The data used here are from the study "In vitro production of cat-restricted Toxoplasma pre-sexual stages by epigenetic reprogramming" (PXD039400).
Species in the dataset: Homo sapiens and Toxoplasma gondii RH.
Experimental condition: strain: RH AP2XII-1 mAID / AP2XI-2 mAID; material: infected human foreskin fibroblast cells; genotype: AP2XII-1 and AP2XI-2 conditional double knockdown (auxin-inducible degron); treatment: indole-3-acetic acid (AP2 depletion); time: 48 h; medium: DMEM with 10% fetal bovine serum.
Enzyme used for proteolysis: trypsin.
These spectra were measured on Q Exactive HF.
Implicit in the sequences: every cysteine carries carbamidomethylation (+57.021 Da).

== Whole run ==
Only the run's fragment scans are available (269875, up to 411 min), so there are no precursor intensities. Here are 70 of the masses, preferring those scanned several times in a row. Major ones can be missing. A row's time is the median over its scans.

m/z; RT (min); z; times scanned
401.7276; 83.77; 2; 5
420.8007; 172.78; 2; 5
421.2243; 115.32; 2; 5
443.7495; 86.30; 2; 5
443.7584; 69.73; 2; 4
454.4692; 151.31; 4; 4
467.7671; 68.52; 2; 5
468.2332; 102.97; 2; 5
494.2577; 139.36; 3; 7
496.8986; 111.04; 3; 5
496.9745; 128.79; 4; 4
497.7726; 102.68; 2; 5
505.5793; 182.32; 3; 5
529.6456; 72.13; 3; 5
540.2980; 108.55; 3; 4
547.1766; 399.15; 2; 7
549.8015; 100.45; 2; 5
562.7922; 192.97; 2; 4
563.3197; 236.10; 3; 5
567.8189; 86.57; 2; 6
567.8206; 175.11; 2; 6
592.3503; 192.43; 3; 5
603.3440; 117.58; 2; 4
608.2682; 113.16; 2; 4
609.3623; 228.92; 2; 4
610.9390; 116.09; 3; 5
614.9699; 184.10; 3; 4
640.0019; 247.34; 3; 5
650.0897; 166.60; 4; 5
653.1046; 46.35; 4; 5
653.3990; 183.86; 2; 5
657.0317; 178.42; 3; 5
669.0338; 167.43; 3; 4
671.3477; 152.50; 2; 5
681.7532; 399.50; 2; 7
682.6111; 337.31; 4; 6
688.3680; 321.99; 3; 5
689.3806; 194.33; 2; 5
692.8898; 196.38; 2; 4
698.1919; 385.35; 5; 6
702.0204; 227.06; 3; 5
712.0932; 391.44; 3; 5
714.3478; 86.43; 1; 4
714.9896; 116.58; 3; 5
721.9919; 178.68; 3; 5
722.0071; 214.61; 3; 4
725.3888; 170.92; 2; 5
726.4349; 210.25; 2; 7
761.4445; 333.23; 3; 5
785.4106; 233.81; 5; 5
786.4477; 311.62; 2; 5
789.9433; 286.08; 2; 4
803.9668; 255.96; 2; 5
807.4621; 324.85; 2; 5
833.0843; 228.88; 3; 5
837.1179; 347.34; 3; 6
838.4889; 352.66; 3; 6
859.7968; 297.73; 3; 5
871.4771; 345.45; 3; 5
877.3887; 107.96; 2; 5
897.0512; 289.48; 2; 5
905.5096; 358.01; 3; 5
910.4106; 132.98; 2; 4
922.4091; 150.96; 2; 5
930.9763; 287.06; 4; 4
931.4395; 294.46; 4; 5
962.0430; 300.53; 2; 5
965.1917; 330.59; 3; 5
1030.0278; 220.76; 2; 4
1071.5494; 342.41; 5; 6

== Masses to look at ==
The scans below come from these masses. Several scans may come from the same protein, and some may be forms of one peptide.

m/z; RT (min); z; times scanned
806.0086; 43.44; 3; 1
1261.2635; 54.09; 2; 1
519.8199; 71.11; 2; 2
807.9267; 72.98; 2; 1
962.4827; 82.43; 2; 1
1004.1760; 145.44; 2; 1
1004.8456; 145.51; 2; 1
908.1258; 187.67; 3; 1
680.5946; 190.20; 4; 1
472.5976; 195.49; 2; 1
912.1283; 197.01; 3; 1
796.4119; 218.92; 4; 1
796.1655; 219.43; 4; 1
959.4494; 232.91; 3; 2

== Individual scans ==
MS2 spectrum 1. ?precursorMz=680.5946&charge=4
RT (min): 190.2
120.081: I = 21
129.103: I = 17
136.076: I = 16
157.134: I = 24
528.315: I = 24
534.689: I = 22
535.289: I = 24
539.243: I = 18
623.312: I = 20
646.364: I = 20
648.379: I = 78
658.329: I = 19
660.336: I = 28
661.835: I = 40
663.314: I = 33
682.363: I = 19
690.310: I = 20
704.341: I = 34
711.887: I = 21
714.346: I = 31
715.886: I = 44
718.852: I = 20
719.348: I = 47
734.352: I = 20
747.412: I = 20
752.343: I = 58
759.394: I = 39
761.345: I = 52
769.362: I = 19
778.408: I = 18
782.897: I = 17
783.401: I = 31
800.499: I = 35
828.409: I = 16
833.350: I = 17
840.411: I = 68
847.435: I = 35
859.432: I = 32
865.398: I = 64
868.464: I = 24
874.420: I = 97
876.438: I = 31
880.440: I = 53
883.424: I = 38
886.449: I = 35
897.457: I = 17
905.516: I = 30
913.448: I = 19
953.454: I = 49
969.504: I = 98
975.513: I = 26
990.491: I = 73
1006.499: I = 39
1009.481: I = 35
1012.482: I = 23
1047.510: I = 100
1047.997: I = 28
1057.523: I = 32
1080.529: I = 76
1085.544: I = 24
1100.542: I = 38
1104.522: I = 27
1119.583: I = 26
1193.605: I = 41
Ion assignments: y5 (623.312) | y6 +E (752.343) | y7 +K (880.440) | y8 +E (1009.481) | y9 +A (1080.529) | y10 +L (1193.605) | y12++ +N(+0.98)Q (718.852) | y13++ +K (782.897) | y14++ +D (840.411) | y16+++ +WL (660.336) | y17++ +D (1047.510) | y22+++ (883.424) | y1-H2O (129.103) | b15-NH3++ (847.435) | b17-H2O++ (975.513) | a2 (157.134) | imm(F) (120.081) | y13++ M+1 (783.401)
Ranked matches:
1. AIQEALDWLDKN(+0.98)QLAEKEEFEAK (prob. 90%)
2. AIQEALDWLDKNQ(+0.98)LAEKEEFEAK (prob. 10%)
The doubt is over which residue is modified.

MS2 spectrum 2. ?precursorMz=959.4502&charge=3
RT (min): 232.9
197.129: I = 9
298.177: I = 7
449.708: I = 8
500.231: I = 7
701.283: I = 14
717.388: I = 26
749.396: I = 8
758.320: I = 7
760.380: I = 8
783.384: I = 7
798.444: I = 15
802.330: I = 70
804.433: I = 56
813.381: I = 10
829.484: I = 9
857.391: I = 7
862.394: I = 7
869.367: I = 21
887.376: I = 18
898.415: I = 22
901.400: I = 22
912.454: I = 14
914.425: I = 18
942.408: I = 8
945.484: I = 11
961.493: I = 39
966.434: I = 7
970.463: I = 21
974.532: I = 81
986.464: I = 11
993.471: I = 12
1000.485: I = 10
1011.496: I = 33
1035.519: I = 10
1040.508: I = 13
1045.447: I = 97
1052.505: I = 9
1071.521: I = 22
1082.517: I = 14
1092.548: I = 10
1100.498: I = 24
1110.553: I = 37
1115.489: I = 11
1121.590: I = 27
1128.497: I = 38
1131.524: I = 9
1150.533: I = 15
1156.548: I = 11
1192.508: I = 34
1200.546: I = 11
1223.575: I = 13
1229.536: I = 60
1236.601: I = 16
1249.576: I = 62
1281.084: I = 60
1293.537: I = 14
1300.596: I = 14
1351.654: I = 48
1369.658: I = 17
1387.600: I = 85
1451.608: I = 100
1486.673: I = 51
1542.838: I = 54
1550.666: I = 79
Ion assignments: b11 (1000.485) | b12 +A (1071.521) | y10-NH3 (1082.517)
Ranked matches:
1. AGAQAGGGHRHACAECGKTYATSSNLSR via the M+1 peak (prob. 55%)

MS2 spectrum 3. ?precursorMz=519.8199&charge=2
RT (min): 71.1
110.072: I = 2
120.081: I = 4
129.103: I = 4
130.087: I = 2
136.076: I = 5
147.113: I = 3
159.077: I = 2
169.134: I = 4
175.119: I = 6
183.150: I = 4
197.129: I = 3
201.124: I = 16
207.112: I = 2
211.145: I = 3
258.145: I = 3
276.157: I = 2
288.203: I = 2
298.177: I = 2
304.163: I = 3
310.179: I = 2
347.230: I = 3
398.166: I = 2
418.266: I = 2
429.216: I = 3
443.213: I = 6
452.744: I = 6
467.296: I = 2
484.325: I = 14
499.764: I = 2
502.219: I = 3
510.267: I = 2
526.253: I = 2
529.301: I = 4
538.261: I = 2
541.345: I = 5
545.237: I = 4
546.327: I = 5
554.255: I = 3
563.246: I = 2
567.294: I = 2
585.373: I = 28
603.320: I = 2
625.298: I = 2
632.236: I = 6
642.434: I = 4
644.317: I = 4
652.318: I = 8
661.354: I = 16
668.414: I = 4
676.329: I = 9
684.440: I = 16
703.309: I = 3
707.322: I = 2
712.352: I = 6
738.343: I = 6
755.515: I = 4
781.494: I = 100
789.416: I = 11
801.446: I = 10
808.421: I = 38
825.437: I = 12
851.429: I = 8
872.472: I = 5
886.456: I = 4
Ion assignments: y1 +R (175.119) | y2 +L (288.203) | y4 +PV (484.325) | y5 +T (585.373) | y6 +V (684.440) | y7 +P (781.494) | b2 +SA (159.077) | b3 +V (258.145) | y4-NH3 (467.296) | int PVT (298.177)
Ranked matches:
1. SAVPVTPVLR (prob. 99%)

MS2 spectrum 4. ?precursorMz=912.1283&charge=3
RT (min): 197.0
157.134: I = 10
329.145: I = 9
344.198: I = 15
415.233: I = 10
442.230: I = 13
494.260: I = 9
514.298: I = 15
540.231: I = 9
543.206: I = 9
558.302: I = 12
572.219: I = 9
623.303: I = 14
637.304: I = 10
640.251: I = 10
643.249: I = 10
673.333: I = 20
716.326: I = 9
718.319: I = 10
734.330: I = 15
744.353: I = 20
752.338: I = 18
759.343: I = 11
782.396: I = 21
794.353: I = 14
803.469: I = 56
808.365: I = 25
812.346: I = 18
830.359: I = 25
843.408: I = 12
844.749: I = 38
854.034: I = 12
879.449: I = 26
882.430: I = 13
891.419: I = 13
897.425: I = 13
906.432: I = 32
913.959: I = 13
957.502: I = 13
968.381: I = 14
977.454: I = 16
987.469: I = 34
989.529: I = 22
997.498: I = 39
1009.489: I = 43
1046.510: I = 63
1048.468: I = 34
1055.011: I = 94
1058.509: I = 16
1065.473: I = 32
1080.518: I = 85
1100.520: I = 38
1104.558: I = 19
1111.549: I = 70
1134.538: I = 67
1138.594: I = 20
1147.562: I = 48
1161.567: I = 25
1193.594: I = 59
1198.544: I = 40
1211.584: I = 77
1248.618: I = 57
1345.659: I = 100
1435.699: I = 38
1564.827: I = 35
Relative to scan 1, the neutral mass is about 15.01 Da heavier. The peaks in common include scan 1's y5, y6, y8, y9 and y10. Shifted by that mass, divided by the ion's charge: that scan's y17++ to 1055.011.
Ion assignments: y4 (494.260) | y5 +E (623.303) | y6 +E (752.338) | y8 +EK (1009.489) | y9 +A (1080.518) | y10 +L (1193.594) | y12 +NQ (1435.699) | y13++ +K (782.396) | y16++ +W(+15.99)LD (997.498) | y17++ +D (1055.011) | y18++ +L (1111.549) | y20++ +EA (1211.584) | b4 (442.230) | y6-H2O (734.330) | y17-NH3++ (1046.510) | a2 (157.134) | precursor-NH3+++ (906.432) | int QEA (329.145)
Ranked matches:
1. AIQEALDW(+15.99)LDKNQLAEKEEFEAK (prob. 70%)

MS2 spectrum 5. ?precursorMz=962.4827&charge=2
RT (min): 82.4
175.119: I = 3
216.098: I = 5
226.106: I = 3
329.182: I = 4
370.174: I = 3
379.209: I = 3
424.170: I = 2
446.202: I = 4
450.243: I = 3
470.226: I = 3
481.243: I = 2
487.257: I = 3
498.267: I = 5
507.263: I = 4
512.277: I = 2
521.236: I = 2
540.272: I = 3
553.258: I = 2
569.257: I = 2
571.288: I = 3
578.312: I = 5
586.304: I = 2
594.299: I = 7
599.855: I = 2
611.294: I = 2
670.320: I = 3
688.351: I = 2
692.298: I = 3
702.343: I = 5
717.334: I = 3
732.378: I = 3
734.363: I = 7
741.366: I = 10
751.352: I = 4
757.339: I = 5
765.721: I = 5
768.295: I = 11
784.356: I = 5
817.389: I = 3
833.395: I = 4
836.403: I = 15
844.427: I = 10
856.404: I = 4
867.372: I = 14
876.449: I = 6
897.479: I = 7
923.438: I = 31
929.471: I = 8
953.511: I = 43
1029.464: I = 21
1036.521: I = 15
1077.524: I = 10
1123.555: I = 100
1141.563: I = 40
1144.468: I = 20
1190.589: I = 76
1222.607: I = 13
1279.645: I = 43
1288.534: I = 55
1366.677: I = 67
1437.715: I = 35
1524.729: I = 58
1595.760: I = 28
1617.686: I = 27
Ion assignments: y1 +R (175.119) | y3 +GF (379.209) | y4 +A (450.243) | y6 +GS (594.299) | y8 +NQ (836.403) | y9 +S (923.438) | y10 +L (1036.521) | y11 +S (1123.555) | y12 +V (1222.607) | y13 +G (1279.645) | y14 +S (1366.677) | y15 +A (1437.715) | y16 +S (1524.729) | y17 +A (1595.760) | b2 +TN (216.098) | b3 +L (329.182) | b5 +AS (487.257) | b8 +ASG (702.343) | b5-NH3 (470.226) | b6-H2O (540.272)
Ranked matches:
1. TNLASASGVSLSNQGSAGFR (prob. 99%)

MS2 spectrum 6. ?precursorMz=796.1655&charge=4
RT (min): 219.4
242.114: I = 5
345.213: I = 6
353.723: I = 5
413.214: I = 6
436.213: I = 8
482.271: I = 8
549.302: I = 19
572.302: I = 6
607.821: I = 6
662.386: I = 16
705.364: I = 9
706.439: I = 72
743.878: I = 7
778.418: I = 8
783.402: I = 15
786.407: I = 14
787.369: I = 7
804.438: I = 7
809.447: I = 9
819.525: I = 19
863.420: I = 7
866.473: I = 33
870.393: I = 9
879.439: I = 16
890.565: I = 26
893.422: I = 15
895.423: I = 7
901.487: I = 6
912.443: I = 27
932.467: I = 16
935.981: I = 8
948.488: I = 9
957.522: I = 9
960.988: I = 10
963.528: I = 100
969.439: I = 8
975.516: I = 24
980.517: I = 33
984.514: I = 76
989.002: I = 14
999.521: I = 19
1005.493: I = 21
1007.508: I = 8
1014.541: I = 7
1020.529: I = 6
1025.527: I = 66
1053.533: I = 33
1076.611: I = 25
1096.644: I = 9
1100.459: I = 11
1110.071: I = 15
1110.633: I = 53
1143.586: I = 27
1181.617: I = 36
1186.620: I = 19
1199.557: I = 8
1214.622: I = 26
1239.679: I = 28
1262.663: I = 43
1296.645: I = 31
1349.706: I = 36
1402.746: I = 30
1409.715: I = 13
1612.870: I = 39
Ion assignments: y4 (436.213) | y5 +L (549.302) | y6 +L (662.386) | y7 +F (809.447) | y8 +G (866.473) | y9 +P (963.528) | y9++ (482.271) | y10 +L (1076.611) | y12 +GE (1262.663) | y13 +S (1349.706) | y14++ +H (743.878) | y17++ +GVD (879.439) | y18++ +L (935.981) | y19++ +P (984.514) | y29+++ (980.517) | y30+++ +G (999.521) | b11 (957.522) | b12 +G (1014.541) | b13 +E (1143.586) | b13++ (572.302) | b14 +A (1214.622) | b14++ (607.821) | b22++ (989.002) | b23++ +E (1053.533) | b24++ +L (1110.071) | y19-H2O++ (975.516)
Ranked matches:
1. GGAGPPRPPGLGEAPLGVDHSGELPGFLLSSSR (prob. 99%)
Apparently also in the isolation window: TTGIVMDSGDGVTHTVPIYEGYALPHAILR, 4+, precursor 796.66. Ions: y6 (706.439) | y7 (819.525) | y11 (1239.679) | y12 (1402.746)

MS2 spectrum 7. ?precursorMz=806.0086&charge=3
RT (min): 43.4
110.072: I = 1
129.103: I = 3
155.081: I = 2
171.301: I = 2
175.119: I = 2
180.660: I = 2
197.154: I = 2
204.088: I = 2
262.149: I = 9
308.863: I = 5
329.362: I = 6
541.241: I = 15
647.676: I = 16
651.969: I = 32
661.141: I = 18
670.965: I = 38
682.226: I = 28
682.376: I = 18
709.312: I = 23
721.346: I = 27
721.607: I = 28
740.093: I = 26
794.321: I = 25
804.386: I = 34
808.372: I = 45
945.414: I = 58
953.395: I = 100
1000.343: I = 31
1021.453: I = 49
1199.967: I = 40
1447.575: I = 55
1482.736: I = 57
Ion assignments: y1 +R (175.119) | y2 +S (262.149) | y7 (721.346) | y8 +S (808.372) | y18++ (953.395) | b2 +GP (155.081) | imm(H) (110.072)
Ranked matches:
1. GPGPSNPSDCEGSEVHSTSSSPSR via the M+1 peak (prob. 65%)
2. GPGPSN(+0.98)PSDCEGSEVHSTSSSPSR (prob. 25%)
The 1 Da shift has two readings: isotope or deamidation.

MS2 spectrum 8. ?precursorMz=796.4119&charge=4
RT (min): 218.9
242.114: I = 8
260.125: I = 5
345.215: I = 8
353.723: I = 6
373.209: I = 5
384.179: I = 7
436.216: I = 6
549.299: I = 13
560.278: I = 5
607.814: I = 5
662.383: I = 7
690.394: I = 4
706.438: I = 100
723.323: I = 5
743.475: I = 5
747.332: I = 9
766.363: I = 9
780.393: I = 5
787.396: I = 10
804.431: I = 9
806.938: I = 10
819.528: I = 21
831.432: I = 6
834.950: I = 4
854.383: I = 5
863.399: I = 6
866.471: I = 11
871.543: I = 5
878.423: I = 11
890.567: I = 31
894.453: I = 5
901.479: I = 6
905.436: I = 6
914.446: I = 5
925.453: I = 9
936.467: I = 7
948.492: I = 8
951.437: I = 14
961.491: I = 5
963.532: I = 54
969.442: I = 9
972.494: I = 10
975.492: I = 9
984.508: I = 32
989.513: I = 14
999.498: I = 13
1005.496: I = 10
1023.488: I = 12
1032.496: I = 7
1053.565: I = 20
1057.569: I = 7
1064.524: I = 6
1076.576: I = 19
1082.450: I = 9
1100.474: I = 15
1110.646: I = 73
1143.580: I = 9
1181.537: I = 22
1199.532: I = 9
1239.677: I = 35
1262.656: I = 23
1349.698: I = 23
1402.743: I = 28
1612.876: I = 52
Ion assignments: y4 (436.216) | y5 +L (549.299) | y6 +L (662.383) | y8 +GF (866.471) | y9 +P (963.532) | y12 +GEL (1262.656) | y13 +S (1349.698) | y19++ (984.508) | y25+++ (831.432) | b13 (1143.580) | b14++ +A (607.814) | y19-H2O++ (975.492)
Ranked matches:
1. GGAGPPRPPGLGEAPLGVDHSGELPGFLLSSSR via the M+1 peak (prob. 90%)

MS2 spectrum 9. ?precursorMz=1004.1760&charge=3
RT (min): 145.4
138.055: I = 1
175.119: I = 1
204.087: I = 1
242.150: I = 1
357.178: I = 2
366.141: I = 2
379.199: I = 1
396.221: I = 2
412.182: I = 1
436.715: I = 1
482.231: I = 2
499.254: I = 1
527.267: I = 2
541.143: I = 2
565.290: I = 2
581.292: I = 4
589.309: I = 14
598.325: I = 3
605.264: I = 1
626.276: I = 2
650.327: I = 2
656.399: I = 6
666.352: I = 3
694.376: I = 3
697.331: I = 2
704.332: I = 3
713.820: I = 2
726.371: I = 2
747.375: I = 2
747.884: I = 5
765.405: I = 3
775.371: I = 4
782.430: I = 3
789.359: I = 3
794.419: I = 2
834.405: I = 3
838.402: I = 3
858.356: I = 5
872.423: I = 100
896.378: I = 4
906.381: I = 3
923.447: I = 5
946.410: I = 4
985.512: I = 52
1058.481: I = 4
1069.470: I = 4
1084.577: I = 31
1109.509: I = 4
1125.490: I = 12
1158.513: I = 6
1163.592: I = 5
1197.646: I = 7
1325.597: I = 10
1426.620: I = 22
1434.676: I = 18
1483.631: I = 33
Ion assignments: y1 +R (175.119) | y7 (589.309) | y8 +D (704.332) | y9 +A (775.371) | y10 +P (872.423) | y10++ (436.715) | y11 +L (985.512) | y12 +V (1084.577) | y13 +L (1197.646) | b6 (598.325) | b8 +LA (782.430) | b6-NH3 (581.292) | b7-NH3 (694.376) | b8-NH3 (765.405) | b12-H2O (1163.592) | int NEL (357.178) | int PADGA (412.182)
Ranked matches:
1. VANELALASPQSGDGSTQSLVLPADGAAAGSR (prob. 90%)

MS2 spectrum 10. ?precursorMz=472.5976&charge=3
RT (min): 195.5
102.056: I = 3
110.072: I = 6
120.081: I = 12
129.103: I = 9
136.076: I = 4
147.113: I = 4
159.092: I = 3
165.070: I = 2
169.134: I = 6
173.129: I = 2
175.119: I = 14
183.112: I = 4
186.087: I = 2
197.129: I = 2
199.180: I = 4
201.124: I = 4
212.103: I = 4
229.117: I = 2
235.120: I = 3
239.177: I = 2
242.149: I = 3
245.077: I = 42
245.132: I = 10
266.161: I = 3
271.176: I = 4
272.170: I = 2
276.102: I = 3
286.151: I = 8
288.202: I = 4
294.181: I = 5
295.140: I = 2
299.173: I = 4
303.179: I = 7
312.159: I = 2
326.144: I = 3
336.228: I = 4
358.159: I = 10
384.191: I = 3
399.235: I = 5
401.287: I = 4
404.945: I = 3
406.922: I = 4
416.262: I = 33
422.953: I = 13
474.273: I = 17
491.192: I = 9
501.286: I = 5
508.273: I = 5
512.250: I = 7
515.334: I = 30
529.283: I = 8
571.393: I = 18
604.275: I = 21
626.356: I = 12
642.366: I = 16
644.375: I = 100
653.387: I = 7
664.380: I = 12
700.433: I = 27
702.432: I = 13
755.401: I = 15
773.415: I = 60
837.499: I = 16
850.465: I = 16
Ion assignments: no ion series assigned
Ranked matches: unknown

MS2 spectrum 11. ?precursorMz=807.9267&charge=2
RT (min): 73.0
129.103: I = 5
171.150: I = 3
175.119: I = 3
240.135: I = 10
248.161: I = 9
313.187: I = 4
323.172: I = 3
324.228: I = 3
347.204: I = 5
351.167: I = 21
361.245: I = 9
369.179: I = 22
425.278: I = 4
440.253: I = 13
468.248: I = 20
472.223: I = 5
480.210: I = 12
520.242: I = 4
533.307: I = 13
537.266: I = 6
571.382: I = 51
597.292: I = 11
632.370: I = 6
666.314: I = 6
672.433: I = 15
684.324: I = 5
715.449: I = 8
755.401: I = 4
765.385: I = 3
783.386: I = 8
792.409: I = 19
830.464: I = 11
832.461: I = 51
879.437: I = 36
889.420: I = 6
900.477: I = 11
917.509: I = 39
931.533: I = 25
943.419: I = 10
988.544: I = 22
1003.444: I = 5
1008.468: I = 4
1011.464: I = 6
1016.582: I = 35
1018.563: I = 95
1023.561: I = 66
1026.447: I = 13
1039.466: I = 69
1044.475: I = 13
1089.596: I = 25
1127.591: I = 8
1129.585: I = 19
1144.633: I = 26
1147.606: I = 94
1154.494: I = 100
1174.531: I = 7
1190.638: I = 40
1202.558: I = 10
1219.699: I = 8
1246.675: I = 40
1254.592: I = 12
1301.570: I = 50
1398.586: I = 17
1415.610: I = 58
Ion assignments: y2 +TK (248.161) | y3 +I (361.245) | y5 +PI (571.382) | y6 +T (672.433) | y7 +C (832.461) | y8 +V (931.533) | y9 +S (1018.563) | y10 +E (1147.606) | y11 +V (1246.675) | b2 +(-17.03)-QK (240.135) | b3 +E (369.179) | b4 +V (468.248) | b5 +E (597.292) | b6 +S (684.324) | b7 +V (783.386) | b8 +C (943.419) | b9 +T (1044.475) | b11 +PI (1254.592) | y1-H2O (129.103) | y10-H2O (1129.585) | b3-H2O (351.167) | b6-H2O (666.314) | b7-H2O (765.385) | b9-H2O (1026.447) | a4 (440.253) | a7 (755.401) | int PII (324.228) | int TPII (425.278) | int CTPI (472.223)
Ranked matches:
1. (-17.03)-QKEVESVCTPIITK (prob. 99%)

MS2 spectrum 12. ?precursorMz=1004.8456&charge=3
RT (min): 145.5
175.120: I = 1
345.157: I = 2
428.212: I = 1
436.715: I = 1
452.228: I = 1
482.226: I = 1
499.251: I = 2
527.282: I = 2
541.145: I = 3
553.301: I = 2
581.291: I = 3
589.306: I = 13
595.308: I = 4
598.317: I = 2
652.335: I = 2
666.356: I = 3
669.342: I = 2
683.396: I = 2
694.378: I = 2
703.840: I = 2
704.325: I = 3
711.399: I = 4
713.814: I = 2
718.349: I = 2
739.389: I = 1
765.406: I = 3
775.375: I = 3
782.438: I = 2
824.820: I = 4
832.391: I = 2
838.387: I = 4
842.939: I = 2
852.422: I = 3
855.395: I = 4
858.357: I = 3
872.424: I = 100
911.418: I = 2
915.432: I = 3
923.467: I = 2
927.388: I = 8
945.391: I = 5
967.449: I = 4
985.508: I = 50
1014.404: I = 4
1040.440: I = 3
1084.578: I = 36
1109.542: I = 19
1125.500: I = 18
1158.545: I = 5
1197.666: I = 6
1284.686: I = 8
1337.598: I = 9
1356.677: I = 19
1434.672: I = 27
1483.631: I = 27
Ion assignments: y1 +R (175.120) | y7 (589.306) | y8 +D (704.325) | y9 +A (775.375) | y10 +P (872.424) | y10++ (436.715) | y11 +L (985.508) | y12 +V (1084.578) | y13 +L (1197.666) | y14 +S (1284.686) | b5 (527.282) | b6 +A (598.317) | b7 +L (711.399) | b8 +A (782.438) | y10-NH3 (855.395) | b6-NH3 (581.291) | b7-NH3 (694.378) | b8-NH3 (765.406) | int ANEL (428.212)
Ranked matches:
1. VANELALASPQSGDGSTQSLVLPADGAAAGSR via the M+2 peak (prob. 90%)

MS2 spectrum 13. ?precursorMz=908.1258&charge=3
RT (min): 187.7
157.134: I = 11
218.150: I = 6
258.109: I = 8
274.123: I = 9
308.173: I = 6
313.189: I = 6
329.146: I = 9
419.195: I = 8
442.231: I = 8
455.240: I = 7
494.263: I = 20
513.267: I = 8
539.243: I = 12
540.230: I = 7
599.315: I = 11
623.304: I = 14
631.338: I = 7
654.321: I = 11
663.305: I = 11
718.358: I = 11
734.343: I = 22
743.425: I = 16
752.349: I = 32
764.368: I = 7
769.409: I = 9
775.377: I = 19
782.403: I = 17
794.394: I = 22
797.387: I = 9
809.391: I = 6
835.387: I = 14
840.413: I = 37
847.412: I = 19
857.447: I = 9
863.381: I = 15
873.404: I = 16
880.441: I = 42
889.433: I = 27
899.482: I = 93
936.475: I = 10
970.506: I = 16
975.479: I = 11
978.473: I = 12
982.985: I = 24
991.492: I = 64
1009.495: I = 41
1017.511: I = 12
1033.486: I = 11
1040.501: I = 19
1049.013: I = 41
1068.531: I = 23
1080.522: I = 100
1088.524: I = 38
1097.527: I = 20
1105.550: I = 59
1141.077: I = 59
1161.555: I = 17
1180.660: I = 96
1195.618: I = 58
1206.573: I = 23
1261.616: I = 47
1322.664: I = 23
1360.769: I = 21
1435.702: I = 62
Relative to scan 1, this peptide measures about 3.01 Da heavier. The peaks in common include scan 1's y5, y6, y7, y8 and y9. Moved by the same mass, divided by the ion's charge: scan 1's y17++ to 1049.013.
Ion assignments: y2 +AK (218.150) | y4 +FE (494.263) | y5 +E (623.304) | y6 +E (752.349) | y7 +K (880.441) | y8 +E (1009.495) | y9 +A (1080.522) | y12 +NQL (1435.702) | y12++ (718.358) | y13++ +K (782.403) | y16++ +W(+3.99)LD (991.492) | y17++ +D (1049.013) | y18++ +L (1105.550) | y19++ +A (1141.077) | b3 +AIQ (313.189) | b4 +E (442.231) | b5 +A (513.267) | b15++ (857.447) | y6-H2O (734.343) | y16-NH3++ (982.985) | y17-NH3++ (1040.501) | a2 (157.134) | int QE (258.109) | int QEA (329.146) | int LDW(+3.99) (419.195)
Ranked matches:
1. AIQEALDW(+3.99)LDKNQLAEKEEFEAK (prob. 85%)

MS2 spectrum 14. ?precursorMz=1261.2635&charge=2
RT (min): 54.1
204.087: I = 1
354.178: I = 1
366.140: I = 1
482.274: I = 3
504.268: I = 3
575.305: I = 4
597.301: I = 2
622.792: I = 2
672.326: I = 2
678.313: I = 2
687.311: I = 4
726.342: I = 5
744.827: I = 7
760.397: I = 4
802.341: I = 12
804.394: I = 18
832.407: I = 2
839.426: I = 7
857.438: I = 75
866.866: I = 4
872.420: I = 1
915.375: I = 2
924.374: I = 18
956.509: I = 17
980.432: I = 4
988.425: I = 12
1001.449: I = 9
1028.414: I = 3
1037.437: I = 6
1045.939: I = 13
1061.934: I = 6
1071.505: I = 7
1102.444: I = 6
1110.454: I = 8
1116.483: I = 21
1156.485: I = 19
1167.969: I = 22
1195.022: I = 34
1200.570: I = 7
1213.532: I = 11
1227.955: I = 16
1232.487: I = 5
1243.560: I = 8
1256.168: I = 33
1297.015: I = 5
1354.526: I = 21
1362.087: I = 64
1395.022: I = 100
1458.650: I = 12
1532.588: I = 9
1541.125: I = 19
Ion assignments: no ion series assigned
Ranked matches: no peptide assigned

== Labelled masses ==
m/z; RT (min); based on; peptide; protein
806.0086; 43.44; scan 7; GPGPSNPSDCEGSEVHSTSSSPSR via the M+1 peak (uncertain); Uncharacterized protein (A0A7J6K061)
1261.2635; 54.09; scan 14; not assigned; -
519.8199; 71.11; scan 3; SAVPVTPVLR; Uncharacterized protein (A0A7J6K061)
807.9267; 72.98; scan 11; (-17.03)-QKEVESVCTPIITK; Heat shock protein 70, putative (A0A0F7V4M1)
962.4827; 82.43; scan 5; TNLASASGVSLSNQGSAGFR; Uncharacterized protein (A0A7J6K061)
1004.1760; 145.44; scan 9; VANELALASPQSGDGSTQSLVLPADGAAAGSR; Uncharacterized protein (A0A7J6K061)
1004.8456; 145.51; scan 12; VANELALASPQSGDGSTQSLVLPADGAAAGSR via the M+2 peak; Uncharacterized protein (A0A7J6K061)
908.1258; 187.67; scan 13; AIQEALDW(+3.99)LDKNQLAEKEEFEAK; Heat shock protein 70, putative (A0A0F7V4M1)
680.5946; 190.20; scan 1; AIQEALDWLDKN(+0.98)QLAEKEEFEAK (site uncertain); Heat shock protein 70, putative (A0A0F7V4M1)
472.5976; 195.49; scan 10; not assigned; -
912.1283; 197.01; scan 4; AIQEALDW(+15.99)LDKNQLAEKEEFEAK (uncertain); Heat shock protein 70, putative (A0A0F7V4M1), if the peptide is right
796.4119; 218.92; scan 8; GGAGPPRPPGLGEAPLGVDHSGELPGFLLSSSR via the M+1 peak; Uncharacterized protein (A0A7J6K061)
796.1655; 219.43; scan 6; GGAGPPRPPGLGEAPLGVDHSGELPGFLLSSSR; Uncharacterized protein (A0A7J6K061)
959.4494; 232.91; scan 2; AGAQAGGGHRHACAECGKTYATSSNLSR via the M+1 peak (uncertain); -

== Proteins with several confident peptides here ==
- Scans 1, 11 and 13: 2 peptides of Heat shock protein 70, putative (BN1205_021100, A0A0F7V4M1, Toxoplasma gondii). These scans cover residues 575-611 of its 667 residues. Scan 4 may belong here too.
- Scans 3, 5, 6, 7, 8, 9 and 12: 5 peptides of Uncharacterized protein (TGRH88_047490, A0A7J6K061, Toxoplasma gondii). These scans cover residues 194-217, 319-328, 1082-1101, 1342-1373 and 1395-1427 of its 2115 residues.